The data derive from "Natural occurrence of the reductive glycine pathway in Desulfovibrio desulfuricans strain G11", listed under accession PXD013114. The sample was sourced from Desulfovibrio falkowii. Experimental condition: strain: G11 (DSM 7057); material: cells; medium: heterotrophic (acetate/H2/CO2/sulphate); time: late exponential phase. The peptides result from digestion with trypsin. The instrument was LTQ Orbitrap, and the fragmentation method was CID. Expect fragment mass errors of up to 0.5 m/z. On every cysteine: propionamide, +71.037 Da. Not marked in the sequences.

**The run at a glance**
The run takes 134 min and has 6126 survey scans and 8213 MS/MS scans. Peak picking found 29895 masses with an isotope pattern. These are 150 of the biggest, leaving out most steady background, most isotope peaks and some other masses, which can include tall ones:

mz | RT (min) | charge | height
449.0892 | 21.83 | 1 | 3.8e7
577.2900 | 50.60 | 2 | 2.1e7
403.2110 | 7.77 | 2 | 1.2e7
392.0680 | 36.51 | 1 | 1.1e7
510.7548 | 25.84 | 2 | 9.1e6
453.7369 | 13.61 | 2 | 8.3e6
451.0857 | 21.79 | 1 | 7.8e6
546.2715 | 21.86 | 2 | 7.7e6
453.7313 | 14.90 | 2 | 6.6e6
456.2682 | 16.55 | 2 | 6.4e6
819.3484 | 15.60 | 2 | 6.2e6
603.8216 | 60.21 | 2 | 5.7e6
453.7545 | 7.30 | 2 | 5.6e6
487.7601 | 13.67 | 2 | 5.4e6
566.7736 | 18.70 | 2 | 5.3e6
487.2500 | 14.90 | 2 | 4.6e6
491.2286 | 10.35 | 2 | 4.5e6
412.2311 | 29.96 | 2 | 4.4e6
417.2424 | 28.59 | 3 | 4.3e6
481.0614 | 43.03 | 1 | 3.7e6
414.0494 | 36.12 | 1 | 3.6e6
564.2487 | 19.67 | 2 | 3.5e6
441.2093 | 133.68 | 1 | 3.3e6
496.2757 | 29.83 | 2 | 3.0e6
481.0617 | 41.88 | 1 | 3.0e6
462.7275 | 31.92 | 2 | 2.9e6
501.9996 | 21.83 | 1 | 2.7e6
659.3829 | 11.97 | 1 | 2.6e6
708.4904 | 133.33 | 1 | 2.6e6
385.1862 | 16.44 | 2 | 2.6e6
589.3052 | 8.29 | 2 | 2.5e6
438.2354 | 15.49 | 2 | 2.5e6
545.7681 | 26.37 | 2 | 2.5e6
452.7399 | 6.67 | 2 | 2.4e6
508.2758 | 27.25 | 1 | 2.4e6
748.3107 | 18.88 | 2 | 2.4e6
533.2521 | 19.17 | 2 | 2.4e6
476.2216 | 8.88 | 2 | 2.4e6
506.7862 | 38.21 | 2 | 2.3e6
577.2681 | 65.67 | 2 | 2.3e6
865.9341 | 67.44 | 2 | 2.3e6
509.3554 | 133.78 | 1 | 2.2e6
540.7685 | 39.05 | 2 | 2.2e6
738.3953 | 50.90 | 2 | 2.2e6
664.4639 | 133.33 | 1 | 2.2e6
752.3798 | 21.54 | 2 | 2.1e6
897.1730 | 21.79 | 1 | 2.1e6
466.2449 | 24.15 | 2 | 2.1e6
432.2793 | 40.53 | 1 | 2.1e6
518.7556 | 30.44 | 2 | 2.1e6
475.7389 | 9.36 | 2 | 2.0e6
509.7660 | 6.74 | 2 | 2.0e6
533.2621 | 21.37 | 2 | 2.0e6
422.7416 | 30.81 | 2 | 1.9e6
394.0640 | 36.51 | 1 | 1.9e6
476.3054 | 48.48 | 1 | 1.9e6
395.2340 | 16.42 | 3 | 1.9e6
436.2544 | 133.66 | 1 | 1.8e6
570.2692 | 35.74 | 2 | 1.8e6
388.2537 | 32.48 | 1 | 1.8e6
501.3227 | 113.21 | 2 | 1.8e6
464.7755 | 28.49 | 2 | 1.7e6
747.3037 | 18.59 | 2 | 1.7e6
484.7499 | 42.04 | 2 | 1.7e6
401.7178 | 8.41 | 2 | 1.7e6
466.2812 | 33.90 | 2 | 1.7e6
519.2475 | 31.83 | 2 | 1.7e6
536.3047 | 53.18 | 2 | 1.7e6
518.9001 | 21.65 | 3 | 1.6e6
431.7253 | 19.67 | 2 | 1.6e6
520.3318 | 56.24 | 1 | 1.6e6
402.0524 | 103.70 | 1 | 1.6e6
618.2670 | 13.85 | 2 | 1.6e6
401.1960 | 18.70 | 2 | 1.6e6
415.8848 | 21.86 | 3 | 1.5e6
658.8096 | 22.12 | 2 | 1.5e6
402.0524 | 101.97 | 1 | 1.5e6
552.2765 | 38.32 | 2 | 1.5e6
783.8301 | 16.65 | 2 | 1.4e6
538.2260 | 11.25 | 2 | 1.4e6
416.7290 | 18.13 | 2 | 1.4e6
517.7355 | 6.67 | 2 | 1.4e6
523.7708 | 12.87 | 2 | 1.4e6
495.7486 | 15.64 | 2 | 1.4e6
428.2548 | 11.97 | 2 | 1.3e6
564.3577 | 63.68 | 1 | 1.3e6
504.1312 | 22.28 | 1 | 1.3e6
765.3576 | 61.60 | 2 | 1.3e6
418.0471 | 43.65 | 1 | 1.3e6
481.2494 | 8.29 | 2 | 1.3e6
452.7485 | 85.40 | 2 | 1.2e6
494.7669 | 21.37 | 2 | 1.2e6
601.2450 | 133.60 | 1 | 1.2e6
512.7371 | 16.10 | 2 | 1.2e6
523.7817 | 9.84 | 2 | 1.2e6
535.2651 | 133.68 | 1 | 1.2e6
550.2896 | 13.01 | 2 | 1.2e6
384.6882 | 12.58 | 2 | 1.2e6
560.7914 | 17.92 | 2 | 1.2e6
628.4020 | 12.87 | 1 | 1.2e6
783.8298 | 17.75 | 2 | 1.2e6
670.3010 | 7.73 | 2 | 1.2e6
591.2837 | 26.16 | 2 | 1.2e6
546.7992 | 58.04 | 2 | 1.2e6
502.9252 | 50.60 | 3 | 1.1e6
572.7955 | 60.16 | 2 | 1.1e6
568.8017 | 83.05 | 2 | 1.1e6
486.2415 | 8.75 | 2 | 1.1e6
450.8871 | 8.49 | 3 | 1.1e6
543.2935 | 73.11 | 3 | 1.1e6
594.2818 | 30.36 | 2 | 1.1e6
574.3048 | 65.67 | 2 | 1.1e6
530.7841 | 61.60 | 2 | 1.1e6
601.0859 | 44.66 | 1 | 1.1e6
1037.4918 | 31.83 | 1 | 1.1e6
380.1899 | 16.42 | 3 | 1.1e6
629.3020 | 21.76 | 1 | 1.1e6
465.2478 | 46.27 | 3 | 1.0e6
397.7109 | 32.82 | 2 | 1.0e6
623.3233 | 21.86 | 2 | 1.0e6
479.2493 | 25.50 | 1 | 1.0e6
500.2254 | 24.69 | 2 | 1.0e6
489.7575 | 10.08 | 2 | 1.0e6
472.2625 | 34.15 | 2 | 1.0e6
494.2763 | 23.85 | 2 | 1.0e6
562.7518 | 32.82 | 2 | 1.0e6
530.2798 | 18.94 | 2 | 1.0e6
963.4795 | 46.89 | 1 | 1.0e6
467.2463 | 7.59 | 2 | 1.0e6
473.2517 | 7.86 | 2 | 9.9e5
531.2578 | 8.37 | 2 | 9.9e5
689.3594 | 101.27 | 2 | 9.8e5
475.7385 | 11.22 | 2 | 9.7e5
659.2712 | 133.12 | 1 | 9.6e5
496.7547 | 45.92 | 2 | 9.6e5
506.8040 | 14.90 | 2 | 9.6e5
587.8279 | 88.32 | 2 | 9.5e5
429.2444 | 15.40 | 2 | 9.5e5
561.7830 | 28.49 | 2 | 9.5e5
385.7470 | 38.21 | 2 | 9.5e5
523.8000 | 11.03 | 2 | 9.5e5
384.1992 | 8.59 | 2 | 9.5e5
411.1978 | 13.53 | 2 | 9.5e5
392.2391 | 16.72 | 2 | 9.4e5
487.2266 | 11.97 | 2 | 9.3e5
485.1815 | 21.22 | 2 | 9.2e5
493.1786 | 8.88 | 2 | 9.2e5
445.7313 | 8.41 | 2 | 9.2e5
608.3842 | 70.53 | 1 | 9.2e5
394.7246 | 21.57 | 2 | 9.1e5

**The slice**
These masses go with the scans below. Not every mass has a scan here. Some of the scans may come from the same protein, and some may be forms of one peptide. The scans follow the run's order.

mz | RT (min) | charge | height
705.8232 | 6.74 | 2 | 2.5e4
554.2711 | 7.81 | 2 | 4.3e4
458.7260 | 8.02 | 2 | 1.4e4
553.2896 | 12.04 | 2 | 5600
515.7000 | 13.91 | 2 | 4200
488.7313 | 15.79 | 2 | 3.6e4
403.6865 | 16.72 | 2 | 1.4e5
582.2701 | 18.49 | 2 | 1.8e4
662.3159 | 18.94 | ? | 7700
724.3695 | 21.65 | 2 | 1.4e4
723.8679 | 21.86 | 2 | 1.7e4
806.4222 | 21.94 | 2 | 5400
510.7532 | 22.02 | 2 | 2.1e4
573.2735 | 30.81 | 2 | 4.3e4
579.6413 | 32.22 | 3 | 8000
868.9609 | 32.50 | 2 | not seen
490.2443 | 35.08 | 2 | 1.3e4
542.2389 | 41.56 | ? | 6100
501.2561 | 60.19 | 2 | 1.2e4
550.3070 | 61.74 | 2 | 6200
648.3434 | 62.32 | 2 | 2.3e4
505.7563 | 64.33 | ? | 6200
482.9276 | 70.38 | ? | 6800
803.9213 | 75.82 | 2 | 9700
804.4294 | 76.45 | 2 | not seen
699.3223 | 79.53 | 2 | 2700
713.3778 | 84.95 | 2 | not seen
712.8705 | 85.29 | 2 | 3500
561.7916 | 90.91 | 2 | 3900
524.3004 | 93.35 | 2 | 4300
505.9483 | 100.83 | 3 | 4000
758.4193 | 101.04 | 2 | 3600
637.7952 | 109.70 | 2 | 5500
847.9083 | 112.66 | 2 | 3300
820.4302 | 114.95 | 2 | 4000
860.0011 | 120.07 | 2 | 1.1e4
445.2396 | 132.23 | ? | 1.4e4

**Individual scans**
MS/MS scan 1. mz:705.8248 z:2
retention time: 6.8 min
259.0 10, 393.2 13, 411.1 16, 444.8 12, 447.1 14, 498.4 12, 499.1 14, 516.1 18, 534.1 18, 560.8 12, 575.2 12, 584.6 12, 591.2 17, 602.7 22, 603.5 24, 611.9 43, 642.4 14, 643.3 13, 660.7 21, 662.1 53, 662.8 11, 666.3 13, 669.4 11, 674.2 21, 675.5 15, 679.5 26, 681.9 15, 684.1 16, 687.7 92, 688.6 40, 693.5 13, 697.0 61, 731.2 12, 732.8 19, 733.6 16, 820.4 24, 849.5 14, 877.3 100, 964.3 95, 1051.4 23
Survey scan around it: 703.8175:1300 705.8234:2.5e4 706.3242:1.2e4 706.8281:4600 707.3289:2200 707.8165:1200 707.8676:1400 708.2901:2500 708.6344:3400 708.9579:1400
Peak assignments: y5 = 575.2, y8 = 820.4, y9 = 877.3, y10 = 964.3, y11 = 1051.4, y13(2+) = 611.9, b5 = 447.1, b6 = 534.1, b7 = 591.2, b6-18 = 516.1, b9-18 = 731.2, y6 or y14(2+) = 662.1, parent-18(2+) = 697.0
Hits:
- STGNSSGSASNSLNK (confident, 99%)
From: Flagellar hook-associated protein 2 (Defa_07590, A0ABQ0E6G3)

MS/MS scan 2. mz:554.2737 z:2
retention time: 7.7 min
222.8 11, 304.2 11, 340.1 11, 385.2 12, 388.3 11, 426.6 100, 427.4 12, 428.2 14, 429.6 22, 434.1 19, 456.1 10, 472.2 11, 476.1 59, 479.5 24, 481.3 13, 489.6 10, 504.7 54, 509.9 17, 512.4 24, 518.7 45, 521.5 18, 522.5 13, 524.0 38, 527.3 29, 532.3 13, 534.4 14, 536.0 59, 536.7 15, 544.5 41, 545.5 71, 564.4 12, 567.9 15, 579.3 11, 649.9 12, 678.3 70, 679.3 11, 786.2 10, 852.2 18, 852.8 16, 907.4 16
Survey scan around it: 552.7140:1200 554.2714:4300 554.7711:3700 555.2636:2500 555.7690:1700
Peak assignments: y4 = 564.4, y6 = 678.3, y6(2+) = 340.1, y7(2+) = 426.6, y8(2+) = 476.1, y9(2+) = 504.7, b6 = 544.5, parent-18(2+) = 545.5, y6 iso1 = 679.3
Hits:
- VGVCGGSCKR (likely, 80%)
- another sequence or form (unlikely, 20%)

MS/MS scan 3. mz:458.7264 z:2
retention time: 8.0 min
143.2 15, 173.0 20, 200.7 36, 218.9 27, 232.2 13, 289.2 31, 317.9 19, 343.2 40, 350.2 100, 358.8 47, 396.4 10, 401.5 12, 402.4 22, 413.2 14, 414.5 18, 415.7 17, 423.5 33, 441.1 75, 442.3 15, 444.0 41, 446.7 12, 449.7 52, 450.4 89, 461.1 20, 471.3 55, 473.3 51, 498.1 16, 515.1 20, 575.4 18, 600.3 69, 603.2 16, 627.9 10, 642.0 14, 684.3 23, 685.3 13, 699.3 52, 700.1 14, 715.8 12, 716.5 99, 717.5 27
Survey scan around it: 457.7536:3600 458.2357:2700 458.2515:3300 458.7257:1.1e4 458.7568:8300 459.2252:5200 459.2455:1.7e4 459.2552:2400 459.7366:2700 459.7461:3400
Peak assignments: y2 = 289.2, y3 = 402.4, y4 = 473.3, y6 = 716.5, y6(2+) = 358.8, y7(2+) = 423.5, b4 = 444.0, b5 = 515.1, a2 = 173.0, parent-18(2+) = 449.7, y6 iso1 = 717.5
Hits:
- AENEAINR (confident, 98%)
From: Phosphatidylglycerol lysyltransferase domain-containing protein (Defa_07190, A0ABQ0E6L7)

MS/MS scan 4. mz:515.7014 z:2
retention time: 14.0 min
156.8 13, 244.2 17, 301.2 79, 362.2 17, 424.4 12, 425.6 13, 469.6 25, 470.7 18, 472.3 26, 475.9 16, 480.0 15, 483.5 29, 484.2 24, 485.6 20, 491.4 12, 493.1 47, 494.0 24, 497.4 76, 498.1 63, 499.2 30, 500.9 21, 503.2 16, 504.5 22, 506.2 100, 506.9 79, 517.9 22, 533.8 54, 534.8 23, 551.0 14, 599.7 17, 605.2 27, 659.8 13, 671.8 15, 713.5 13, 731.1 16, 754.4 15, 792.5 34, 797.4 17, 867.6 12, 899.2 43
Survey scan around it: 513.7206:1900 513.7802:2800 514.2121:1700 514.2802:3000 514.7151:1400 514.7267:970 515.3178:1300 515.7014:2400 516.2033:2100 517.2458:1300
Peak assignments: y3 = 484.2, y7 = 899.2, parent-18(2+) = 506.9
Hits:
- MGENDYCK (probable, 90%)
From: Phosphoribosylformylglycinamidine synthase subunit PurL (purL, A0ABQ0E536)

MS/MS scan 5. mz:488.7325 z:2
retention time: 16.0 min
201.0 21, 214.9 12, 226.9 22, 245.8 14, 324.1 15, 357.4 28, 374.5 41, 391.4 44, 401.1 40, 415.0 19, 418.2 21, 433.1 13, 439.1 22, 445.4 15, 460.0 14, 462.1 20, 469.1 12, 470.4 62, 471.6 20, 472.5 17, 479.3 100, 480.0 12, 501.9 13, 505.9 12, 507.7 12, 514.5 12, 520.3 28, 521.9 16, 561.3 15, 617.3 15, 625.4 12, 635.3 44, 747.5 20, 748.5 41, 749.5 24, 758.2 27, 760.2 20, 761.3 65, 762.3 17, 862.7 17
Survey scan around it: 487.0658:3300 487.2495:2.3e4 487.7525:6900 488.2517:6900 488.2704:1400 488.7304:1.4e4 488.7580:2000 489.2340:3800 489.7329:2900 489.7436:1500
Peak assignments: y3 = 391.4, y4 = 520.3, y5 = 635.3, y6 = 748.5, y5-18 = 617.3, a2 = 201.0, parent-18(2+) = 479.3, y6 iso1 = 749.5
Hits:
- EVLDESER (probable, 90%)
From: AMP-binding protein (Defa_24130, A0ABQ0EAX0)

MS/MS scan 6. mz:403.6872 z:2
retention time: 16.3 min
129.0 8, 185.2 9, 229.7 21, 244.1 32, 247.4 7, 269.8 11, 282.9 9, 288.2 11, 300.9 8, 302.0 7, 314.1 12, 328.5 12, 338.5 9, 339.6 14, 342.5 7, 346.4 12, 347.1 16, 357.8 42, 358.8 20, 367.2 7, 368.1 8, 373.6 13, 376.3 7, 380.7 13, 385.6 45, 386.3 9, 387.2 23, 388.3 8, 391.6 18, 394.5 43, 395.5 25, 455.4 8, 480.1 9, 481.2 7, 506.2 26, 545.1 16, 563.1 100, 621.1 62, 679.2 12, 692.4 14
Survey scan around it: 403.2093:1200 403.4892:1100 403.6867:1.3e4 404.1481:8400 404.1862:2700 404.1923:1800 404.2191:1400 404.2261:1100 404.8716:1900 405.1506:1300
Peak assignments: y2 = 244.1, y4 = 506.2, y5 = 621.1, y6 = 692.4, b4 = 300.9, b6 = 563.1, y1-18 = 129.0, b6-18 = 545.1, parent-18(2+) = 394.5
Hits:
- GGADFDPK (confident, 99%)
From: Glutamate dehydrogenase (gdhA, A0ABQ0E7J4)

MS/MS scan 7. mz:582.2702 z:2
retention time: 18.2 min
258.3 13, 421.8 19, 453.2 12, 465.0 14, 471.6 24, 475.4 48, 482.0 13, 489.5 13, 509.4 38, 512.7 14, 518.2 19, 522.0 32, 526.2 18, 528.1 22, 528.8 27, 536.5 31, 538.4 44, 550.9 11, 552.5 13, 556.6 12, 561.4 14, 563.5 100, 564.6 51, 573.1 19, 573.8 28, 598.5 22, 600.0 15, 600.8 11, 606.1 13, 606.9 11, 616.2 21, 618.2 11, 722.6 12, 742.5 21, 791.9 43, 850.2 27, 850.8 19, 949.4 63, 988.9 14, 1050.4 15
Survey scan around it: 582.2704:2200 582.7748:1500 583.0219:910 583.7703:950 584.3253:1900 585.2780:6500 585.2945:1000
Peak assignments: y4 = 606.1, y6 = 850.2, y7 = 949.4, y7(2+) = 475.4, y8 = 1050.4, parent-18(2+) = 573.1
Hits:
- ITVEDCQER (confident, 98%)
From: DNA-directed RNA polymerase subunit omega (rpoZ, A0ABQ0E4G4)

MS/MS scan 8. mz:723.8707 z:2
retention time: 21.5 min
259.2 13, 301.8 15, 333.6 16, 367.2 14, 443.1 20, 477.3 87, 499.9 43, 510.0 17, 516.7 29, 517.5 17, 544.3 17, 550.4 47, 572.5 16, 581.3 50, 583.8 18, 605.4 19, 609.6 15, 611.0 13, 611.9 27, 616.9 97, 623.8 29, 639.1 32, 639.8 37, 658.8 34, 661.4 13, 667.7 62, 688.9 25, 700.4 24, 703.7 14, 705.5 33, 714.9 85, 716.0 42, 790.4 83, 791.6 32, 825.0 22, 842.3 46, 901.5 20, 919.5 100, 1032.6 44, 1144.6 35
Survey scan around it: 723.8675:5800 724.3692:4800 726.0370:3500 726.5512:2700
Peak assignments: y3 = 477.3, y4 = 605.4, y6 = 790.4, y7 = 919.5, y8 = 1032.6, y8(2+) = 516.7, y9(2+) = 581.3, y10(2+) = 616.9, y11(2+) = 667.7, b10 = 1144.6, y7-18 = 901.5, y9-18(2+) = 572.5, parent-18(2+) = 714.9
Hits:
- LTAEIENAKCQR (confident, 99%)

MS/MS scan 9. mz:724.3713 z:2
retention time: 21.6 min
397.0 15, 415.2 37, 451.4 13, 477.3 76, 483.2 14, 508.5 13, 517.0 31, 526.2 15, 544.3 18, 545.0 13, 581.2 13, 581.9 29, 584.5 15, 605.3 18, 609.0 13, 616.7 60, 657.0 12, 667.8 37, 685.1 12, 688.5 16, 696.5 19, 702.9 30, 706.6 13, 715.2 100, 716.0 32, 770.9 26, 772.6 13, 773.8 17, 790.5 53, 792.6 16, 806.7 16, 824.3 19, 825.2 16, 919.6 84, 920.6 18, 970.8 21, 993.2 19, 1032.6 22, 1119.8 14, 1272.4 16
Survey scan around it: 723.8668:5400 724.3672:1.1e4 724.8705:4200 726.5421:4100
Peak assignments: y3 = 477.3, y4 = 605.3, y6 = 790.5, y7 = 919.6, y8 = 1032.6, y8(2+) = 517.0, y10(2+) = 616.7, y11(2+) = 667.8, b4 = 415.2, b9 = 970.8, parent-18(2+) = 715.2, y7 iso1 = 920.6
Hits:
- LTAEIENAKCQR selected as M+1 (confident, 99%)

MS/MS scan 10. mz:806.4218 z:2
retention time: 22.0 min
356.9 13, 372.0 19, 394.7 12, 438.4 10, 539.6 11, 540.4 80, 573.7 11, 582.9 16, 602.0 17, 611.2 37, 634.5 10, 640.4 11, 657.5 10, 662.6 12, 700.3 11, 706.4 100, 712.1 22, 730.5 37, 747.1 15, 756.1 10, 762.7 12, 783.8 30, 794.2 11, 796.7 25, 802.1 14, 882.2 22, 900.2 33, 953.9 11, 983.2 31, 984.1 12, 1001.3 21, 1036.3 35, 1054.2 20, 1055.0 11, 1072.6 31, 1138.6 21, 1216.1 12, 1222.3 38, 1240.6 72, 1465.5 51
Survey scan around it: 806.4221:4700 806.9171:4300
Peak assignments: y3 = 372.0, y5 = 540.4, y6 = 611.2, y12 = 1138.6, y13(2+) = 634.5, y14(2+) = 662.6, y15(2+) = 706.4, y16(2+) = 756.1, b7 = 602.0, b10 = 900.2, b11 = 1001.3, b12 = 1072.6, b14 = 1240.6, b16 = 1465.5, y8-17 = 794.2, b11-18 = 983.2, y7 or b8-18 = 712.1, y9 or b10-18 = 882.2, b11-18 iso1 = 984.1
Hits:
- TVSGEGAQAVTAPAPQK (confident, 99%)
From: Bacterial OB-fold domain-containing protein (Defa_18070, A0ABQ0E936)

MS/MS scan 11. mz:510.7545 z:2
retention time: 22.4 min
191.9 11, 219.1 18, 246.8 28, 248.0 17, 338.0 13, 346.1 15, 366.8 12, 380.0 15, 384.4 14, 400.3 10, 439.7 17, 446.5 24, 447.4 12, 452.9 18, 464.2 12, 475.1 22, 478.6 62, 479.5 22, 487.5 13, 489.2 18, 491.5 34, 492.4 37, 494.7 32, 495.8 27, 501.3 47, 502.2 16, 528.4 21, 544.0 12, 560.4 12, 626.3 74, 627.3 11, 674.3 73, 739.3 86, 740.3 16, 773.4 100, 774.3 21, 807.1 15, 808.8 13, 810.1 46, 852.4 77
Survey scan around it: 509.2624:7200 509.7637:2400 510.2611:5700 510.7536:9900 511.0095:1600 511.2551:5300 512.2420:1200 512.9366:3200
Peak assignments: nothing assigned
Hits: no confident match

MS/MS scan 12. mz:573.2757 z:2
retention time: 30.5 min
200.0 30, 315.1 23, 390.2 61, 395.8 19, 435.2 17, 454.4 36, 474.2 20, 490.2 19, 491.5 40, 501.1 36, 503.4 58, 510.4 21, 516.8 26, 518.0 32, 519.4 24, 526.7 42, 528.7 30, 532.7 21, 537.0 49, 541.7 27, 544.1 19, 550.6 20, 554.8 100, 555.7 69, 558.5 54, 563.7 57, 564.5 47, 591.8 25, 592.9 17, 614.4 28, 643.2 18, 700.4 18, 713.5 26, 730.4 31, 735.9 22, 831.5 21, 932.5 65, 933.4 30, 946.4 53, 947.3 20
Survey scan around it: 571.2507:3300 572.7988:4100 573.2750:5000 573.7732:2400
Peak assignments: y4 = 474.2, y7 = 831.5, y8 = 946.4, b2 = 200.0, b3 = 315.1, y8 iso1 = 947.3
Hits:
- AQDLDEEGLR (probable, 90%)
From: Phosphatidylglycerol lysyltransferase domain-containing protein (Defa_07190, A0ABQ0E6L7)

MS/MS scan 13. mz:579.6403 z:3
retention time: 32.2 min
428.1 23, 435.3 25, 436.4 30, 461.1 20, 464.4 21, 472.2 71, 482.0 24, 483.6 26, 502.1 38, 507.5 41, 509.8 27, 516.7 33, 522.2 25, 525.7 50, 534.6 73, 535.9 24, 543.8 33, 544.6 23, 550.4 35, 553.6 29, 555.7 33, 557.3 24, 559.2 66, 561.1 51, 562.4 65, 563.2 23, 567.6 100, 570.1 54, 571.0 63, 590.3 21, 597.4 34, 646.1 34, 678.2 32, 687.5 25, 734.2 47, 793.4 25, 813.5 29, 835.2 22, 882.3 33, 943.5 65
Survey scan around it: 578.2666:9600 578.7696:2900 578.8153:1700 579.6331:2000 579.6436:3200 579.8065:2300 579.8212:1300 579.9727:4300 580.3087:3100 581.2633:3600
Peak assignments: y5 = 559.2, y6 = 687.5, y9(2+) = 502.1, b7 = 734.2, b8 = 835.2, b10(2+) = 525.7, b12(2+) = 646.1, y4-18 = 428.1
Hits:
- AVQHGQLTSQQIEAAR (probable, 90%)
From: Large ribosomal subunit protein uL16 (rplP, A0ABQ0E9A4)

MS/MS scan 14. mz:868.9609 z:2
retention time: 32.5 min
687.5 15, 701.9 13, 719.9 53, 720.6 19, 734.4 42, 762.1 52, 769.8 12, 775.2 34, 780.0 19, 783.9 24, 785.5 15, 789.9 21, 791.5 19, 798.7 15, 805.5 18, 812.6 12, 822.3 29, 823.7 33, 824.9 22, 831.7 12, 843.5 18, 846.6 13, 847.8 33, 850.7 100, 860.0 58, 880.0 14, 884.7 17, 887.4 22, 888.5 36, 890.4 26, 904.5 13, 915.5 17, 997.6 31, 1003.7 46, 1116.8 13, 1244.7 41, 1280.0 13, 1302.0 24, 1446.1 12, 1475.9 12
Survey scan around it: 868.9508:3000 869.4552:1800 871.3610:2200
Peak assignments: y6 = 687.5, y9 = 1003.7, y10 = 1116.8, y11 = 1244.7, y12 = 1302.0, y13(2+) = 719.9, y14(2+) = 783.9, b7 = 734.4, b9-18 = 904.5, parent-18(2+) = 860.0
Hits:
- AVQHGQLTSQQIEAAR (probable, 90%)
From: Large ribosomal subunit protein uL16 (rplP, A0ABQ0E9A4)

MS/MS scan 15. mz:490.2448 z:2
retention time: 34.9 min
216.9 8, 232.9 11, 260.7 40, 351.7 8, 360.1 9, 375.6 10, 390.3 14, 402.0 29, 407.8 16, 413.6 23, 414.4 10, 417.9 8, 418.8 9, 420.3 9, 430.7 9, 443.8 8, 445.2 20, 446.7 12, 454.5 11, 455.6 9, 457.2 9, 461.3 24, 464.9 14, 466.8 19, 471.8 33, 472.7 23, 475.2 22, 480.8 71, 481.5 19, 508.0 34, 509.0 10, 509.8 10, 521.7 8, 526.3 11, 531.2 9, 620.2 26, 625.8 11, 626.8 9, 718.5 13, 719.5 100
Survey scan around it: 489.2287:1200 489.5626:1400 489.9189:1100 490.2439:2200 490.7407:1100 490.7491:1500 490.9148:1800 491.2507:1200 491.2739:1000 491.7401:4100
Peak assignments: y4 = 390.3, y6 = 620.2, y7 = 719.5, b4 = 475.2, b4-18 = 457.2, parent-18(2+) = 480.8
Hits:
- FIVDDGTGR (possible, 60%)
- another sequence or form (possible, 40%)
From: Bacterial OB-fold domain-containing protein (Defa_18070, A0ABQ0E936), if the peptide is right

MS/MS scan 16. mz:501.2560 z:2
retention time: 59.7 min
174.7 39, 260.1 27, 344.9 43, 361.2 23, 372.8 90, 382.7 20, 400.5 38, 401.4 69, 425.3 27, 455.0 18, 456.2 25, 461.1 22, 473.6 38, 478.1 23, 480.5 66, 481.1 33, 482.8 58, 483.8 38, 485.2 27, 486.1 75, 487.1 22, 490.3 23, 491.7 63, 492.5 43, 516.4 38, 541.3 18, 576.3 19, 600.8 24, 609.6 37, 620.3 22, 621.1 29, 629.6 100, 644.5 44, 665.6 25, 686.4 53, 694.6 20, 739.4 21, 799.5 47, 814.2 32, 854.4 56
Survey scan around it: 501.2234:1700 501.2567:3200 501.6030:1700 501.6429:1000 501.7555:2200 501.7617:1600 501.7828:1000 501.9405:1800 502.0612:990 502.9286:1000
Peak assignments: y3 = 401.4, y4 = 516.4, y5 = 629.6, y7 = 799.5, y7(2+) = 400.5, b3 = 260.1, b5 = 486.1, b5 iso1 = 487.1
Hits:
- AMGLLDEPR (confident, 99%)
From: [DsrC]-trisulfide reductase DsrK (dsrK, A0ABQ0EAX2)

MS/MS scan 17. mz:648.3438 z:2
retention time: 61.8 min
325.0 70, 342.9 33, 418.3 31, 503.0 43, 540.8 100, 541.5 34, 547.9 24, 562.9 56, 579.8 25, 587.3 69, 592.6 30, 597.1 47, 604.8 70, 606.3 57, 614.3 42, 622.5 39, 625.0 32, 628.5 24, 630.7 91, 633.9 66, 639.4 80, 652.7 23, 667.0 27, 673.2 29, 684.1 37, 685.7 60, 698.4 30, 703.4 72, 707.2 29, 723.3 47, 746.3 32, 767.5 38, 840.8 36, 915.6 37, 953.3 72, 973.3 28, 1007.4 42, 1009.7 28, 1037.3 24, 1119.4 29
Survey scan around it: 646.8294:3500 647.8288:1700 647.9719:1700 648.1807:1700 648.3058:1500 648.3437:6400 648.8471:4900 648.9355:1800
Peak assignments: y4 = 418.3, y7 = 703.4, y9 = 953.3, y10(2+) = 541.5, b3 = 342.9, b3-18 = 325.0, b9-18 = 973.3, parent-18(2+) = 639.4
Hits:
- LTQSYEGVLTGK (probable, 90%)
From: Glutamate dehydrogenase (gdhA, A0ABQ0E7J4)

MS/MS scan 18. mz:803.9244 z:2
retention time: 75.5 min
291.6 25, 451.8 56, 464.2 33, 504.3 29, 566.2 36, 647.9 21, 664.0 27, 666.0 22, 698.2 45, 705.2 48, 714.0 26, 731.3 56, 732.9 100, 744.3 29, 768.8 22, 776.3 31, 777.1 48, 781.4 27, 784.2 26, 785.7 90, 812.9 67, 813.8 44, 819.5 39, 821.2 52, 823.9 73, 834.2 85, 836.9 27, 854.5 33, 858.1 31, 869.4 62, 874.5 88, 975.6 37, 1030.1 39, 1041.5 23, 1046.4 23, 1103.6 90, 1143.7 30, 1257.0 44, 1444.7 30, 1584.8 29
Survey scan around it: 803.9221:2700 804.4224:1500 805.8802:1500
Peak assignments: y4 = 464.2, y8 = 874.5, y9 = 975.6, y10 = 1046.4, y11 = 1103.6, y13(2+) = 666.0, b4 = 504.3, b11 = 1143.7
Hits:
- LYQVGATPLTVSDSR (confident, 99%)
From: Glutamate dehydrogenase (gdhA, A0ABQ0E7J4)

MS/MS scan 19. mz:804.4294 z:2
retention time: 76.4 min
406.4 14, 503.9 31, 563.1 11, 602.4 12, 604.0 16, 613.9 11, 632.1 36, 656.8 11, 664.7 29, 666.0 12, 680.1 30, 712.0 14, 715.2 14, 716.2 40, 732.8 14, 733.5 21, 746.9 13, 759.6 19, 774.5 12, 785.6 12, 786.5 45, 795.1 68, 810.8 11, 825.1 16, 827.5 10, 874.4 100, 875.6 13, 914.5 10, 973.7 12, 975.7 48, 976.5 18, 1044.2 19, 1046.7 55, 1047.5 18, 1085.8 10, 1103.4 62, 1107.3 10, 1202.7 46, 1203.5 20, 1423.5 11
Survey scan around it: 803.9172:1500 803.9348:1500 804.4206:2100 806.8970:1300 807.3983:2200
Peak assignments: y5 = 563.1, y8 = 874.4, y9 = 975.7, y10 = 1046.7, y11 = 1103.4, y12 = 1202.7, y13(2+) = 666.0, b6 = 632.1, b7 = 733.5, b7-18 = 715.2, parent-18(2+) = 795.1, y8 iso1 = 875.6, y10 iso1 = 1047.5, y12 iso1 = 1203.5
Hits:
- LYQVGATPLTVSDSR selected as M+1 (confident, 99%)
From: Glutamate dehydrogenase (gdhA, A0ABQ0E7J4)

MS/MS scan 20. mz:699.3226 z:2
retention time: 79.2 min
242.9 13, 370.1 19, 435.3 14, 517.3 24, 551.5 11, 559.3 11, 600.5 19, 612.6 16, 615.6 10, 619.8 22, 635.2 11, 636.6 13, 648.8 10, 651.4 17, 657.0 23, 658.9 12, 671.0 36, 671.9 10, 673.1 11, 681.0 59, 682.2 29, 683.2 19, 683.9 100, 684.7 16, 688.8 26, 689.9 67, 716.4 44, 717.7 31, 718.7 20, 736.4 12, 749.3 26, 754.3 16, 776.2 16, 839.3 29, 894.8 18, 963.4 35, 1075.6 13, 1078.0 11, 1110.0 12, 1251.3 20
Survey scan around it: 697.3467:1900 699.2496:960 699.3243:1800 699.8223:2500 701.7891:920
Peak assignments: y5 = 635.2, y6 = 749.3, y8 = 963.4, y10(2+) = 612.6, b4 = 435.3, b11 = 1251.3, parent-18(2+) = 689.9
Hits:
- SSLFTLNDDEEK (confident, 99%)
From: Uncharacterized protein (Defa_28940, A0ABQ0ECX1)

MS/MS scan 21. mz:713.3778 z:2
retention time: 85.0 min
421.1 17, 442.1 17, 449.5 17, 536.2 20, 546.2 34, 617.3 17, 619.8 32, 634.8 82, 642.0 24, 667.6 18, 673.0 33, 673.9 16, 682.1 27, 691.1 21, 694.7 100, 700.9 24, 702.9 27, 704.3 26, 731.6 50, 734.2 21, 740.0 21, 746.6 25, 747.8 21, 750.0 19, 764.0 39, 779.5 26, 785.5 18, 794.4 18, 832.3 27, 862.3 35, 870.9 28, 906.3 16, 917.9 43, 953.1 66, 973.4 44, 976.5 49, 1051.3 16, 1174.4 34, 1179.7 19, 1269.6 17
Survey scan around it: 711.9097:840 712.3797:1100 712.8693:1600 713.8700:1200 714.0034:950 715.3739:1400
Peak assignments: y6 = 694.7, y8 = 862.3, y9 = 976.5, y11(2+) = 634.8, b4 = 449.5, b7 = 731.6, b5-17 = 546.2
Hits:
- GVYENPAGTLLYK selected as M+1 (likely, 65%)
- another sequence or form (unlikely, 35%)
From: Argininosuccinate synthase (argG, A0ABQ0E8A9), if the peptide is right

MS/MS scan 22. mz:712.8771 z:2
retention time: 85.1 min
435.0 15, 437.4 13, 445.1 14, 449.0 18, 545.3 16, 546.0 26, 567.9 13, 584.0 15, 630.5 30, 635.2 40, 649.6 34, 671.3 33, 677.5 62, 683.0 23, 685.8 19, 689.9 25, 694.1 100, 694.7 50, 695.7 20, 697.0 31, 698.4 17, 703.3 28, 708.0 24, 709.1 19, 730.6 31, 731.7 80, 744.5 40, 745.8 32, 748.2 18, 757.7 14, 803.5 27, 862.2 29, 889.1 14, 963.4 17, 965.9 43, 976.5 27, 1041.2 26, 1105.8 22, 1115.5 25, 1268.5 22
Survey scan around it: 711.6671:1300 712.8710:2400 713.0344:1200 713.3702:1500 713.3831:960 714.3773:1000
Peak assignments: y6 = 694.1, y9 = 976.5, y11 = 1268.5, y11(2+) = 635.2, b4 = 449.0, b11 = 1115.5, b5-18 = 545.3, b5-17 = 546.0
Hits:
- GVYENPAGTLLYK (probable, 85%)
- another sequence or form (unlikely, 15%)
From: Argininosuccinate synthase (argG, A0ABQ0E8A9)

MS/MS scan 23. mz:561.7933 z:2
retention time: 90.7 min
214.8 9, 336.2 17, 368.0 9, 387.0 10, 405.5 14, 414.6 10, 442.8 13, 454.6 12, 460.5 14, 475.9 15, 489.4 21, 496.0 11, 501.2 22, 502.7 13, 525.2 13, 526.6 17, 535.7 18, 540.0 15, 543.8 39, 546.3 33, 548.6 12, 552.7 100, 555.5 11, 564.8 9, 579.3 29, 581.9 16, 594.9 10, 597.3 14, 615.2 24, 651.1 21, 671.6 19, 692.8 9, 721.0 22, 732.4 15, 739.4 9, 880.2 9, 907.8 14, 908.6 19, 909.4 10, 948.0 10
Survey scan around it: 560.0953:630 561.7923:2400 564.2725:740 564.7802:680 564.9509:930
Peak assignments: y5 = 579.3, y8 = 908.6, b6 = 615.2, b6-18 = 597.3, parent-18(2+) = 552.7, y8 iso1 = 909.4
Hits:
- TLTDLAGEFR (probable, 90%)
From: Hydrogenase nickel incorporation protein HypB (hypB, A0ABQ0E6Y4)

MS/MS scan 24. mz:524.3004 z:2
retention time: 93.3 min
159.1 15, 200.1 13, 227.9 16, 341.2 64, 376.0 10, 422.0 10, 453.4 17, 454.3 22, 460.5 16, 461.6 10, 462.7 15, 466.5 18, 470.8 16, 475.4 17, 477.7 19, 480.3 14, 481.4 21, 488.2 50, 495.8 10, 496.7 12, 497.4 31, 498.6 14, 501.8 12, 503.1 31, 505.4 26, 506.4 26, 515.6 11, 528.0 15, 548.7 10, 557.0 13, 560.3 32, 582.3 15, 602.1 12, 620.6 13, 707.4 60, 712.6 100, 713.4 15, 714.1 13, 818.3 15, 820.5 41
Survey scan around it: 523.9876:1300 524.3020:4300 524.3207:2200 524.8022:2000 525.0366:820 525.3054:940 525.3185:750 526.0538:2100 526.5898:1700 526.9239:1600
Peak assignments: y5 = 503.1, y6 = 560.3, y7 = 707.4, y8 = 820.5, b2 = 227.9, b3 = 341.2, b4 = 488.2, a2 = 200.1, parent-18(2+) = 515.6
Hits:
- NLLFGGSLAR (confident, 99%)
From: Glutamate dehydrogenase (gdhA, A0ABQ0E7J4)

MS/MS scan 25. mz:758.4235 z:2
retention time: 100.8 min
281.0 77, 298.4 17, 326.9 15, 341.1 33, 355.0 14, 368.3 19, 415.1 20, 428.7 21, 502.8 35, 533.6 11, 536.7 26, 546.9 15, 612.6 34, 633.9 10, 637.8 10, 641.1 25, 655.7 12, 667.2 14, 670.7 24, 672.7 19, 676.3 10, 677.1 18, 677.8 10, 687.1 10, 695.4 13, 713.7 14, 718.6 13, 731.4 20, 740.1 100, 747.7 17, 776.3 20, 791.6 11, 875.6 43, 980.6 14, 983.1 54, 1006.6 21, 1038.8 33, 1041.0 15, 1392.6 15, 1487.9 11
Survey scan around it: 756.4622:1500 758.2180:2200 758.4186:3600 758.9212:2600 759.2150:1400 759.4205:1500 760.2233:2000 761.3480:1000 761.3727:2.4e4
Peak assignments: y8 = 776.3, y9 = 875.6, b7 = 641.1, b8 = 740.1, b11 = 983.1, y7-18 = 687.1
Hits:
- AQAGEALVAATSVLSK (possible, 60%)
- another sequence or form (possible, 40%)
From: Small ribosomal subunit protein bS20 (rpsT, A0ABQ0E8P2), if the peptide is right

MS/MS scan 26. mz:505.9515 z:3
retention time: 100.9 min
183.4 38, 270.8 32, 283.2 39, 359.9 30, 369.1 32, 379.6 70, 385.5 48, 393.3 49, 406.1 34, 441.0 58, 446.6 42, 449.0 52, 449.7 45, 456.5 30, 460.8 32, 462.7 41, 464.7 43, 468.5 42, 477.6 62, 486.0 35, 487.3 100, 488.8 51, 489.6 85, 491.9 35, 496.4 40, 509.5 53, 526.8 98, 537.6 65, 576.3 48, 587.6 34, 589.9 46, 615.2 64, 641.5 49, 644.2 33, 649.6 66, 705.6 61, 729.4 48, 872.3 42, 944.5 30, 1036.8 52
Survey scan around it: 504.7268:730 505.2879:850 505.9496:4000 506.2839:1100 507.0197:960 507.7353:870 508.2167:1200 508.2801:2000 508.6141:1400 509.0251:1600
Peak assignments: y4 = 446.6, y7 = 705.6, b7 = 641.5
Hits:
- AQAGEALVAATSVLSK (probable, 90%)
From: Small ribosomal subunit protein bS20 (rpsT, A0ABQ0E8P2)

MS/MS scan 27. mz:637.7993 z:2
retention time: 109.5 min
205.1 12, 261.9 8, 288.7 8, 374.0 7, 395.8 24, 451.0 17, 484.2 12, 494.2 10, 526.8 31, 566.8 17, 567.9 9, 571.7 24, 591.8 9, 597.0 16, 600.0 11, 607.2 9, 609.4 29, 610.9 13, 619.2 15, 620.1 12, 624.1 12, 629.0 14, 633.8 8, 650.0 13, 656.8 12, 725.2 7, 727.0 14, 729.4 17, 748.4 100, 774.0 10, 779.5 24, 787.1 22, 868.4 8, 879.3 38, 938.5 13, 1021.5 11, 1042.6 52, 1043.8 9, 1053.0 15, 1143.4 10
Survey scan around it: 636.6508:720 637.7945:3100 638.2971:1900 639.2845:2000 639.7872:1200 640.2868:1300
Peak assignments: y6 = 748.4, y7 = 879.3, y8 = 1042.6, y9 = 1143.4, b3 = 395.8, b4 = 526.8, b5 = 624.1, b6 = 725.2, a2 = 205.1, parent-18(2+) = 629.0, y8 iso1 = 1043.8
Hits:
- MTYMPTDFLR (confident, 99%)
From: Phosphatidylglycerol lysyltransferase domain-containing protein (Defa_07190, A0ABQ0E6L7)

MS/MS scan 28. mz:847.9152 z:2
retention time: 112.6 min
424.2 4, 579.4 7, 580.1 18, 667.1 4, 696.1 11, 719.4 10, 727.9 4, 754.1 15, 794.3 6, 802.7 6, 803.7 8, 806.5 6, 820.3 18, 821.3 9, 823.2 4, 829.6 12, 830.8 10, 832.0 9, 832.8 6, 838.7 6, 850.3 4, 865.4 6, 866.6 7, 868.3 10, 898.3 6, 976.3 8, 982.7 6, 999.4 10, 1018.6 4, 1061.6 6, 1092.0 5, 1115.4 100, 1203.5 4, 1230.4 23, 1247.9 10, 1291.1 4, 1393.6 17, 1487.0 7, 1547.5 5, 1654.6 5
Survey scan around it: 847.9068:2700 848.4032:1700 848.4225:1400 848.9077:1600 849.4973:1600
Peak assignments: y6 = 719.4, y9 = 1018.6, y10 = 1115.4, y11 = 1230.4, y12 = 1393.6, y13(2+) = 754.1, b5 = 580.1, b9 = 976.3, b11-18 = 1203.5, parent-18(2+) = 838.7
Hits:
- GMIYDPEGINMDVLK (probable, 90%)
From: Glutamate dehydrogenase (gdhA, A0ABQ0E7J4)

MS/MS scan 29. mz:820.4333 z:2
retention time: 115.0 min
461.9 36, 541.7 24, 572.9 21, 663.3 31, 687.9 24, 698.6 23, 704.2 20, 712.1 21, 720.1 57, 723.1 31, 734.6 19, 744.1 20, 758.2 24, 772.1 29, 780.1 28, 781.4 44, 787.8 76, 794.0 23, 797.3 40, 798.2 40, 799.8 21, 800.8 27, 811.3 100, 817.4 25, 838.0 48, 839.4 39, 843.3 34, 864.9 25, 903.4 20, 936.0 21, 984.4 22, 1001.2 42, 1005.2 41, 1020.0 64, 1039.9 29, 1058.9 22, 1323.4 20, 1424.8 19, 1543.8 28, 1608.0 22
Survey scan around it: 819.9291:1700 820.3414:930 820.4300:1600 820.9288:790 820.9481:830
Peak assignments: nothing assigned
Hits: unknown

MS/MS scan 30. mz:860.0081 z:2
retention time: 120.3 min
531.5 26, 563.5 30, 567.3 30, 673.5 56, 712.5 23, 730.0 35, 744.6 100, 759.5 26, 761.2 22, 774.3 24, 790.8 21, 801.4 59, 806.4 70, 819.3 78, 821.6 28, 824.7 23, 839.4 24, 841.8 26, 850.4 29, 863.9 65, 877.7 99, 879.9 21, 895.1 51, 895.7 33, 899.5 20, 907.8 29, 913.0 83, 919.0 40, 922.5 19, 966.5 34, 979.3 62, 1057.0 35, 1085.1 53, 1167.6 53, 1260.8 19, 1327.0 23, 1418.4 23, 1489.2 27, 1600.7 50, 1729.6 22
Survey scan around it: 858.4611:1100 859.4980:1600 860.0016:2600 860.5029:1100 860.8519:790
Peak assignments: nothing assigned
Hits: no confident match

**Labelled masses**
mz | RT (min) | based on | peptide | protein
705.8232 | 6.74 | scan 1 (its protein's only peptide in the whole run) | STGNSSGSASNSLNK | Flagellar hook-associated protein 2 (A0ABQ0E6G3) (rests on one peptide)
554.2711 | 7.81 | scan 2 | VGVCGGSCKR (uncertain) | -
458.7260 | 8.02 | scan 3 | AENEAINR | Phosphatidylglycerol lysyltransferase domain-containing protein (A0ABQ0E6L7)
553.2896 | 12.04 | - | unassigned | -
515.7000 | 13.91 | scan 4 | MGENDYCK | purL
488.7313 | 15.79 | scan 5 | EVLDESER | AMP-binding protein (A0ABQ0EAX0)
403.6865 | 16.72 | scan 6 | GGADFDPK | gdhA
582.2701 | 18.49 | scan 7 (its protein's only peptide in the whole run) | ITVEDCQER | rpoZ (rests on one peptide)
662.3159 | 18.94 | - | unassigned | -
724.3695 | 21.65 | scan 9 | LTAEIENAKCQR selected as M+1 | -
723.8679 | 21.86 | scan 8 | LTAEIENAKCQR | -
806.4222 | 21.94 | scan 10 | TVSGEGAQAVTAPAPQK | Bacterial OB-fold domain-containing protein (A0ABQ0E936)
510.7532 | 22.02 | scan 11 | unassigned | -
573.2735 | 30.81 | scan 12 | AQDLDEEGLR | Phosphatidylglycerol lysyltransferase domain-containing protein (A0ABQ0E6L7)
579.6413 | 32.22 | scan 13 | AVQHGQLTSQQIEAAR | rplP
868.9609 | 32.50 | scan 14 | AVQHGQLTSQQIEAAR | rplP
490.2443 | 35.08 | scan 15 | FIVDDGTGR (uncertain) | Bacterial OB-fold domain-containing protein (A0ABQ0E936), if the peptide is right
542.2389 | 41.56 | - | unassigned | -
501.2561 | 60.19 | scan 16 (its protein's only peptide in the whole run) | AMGLLDEPR | dsrK (rests on one peptide)
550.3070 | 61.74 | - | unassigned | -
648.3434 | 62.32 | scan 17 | LTQSYEGVLTGK | gdhA
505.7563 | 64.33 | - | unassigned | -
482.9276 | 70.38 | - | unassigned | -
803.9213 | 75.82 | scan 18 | LYQVGATPLTVSDSR | gdhA
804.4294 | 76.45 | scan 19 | LYQVGATPLTVSDSR selected as M+1 | gdhA
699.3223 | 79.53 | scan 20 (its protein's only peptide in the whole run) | SSLFTLNDDEEK | Uncharacterized protein (A0ABQ0ECX1) (rests on one peptide)
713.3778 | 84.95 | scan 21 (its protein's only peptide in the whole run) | GVYENPAGTLLYK selected as M+1 (uncertain) | argG, if the peptide is right (rests on one peptide)
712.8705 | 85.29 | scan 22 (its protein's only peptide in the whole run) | GVYENPAGTLLYK | argG (rests on one peptide)
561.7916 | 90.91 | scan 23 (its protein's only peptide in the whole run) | TLTDLAGEFR | hypB (rests on one peptide)
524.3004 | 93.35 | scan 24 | NLLFGGSLAR | gdhA
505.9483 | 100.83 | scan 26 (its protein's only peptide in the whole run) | AQAGEALVAATSVLSK | rpsT (rests on one peptide)
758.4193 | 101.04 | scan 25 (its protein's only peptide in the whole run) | AQAGEALVAATSVLSK (uncertain) | rpsT, if the peptide is right (rests on one peptide)
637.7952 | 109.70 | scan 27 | MTYMPTDFLR | Phosphatidylglycerol lysyltransferase domain-containing protein (A0ABQ0E6L7)
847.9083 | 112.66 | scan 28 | GMIYDPEGINMDVLK | gdhA
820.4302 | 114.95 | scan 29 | unassigned | -
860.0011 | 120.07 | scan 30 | unassigned | -
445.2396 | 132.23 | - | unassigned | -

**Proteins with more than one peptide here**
- Scans 3, 12 and 27: 3 peptides of Phosphatidylglycerol lysyltransferase domain-containing protein (Defa_07190, A0ABQ0E6L7). These scans cover residues 187-194, 266-275 and 279-288 of its 297 residues.
- Scans 6, 17, 18, 19, 24 and 28: 5 peptides of Glutamate dehydrogenase (gdhA, A0ABQ0E7J4). These scans cover residues 126-133, 183-204 and 248-277 of its 449 residues.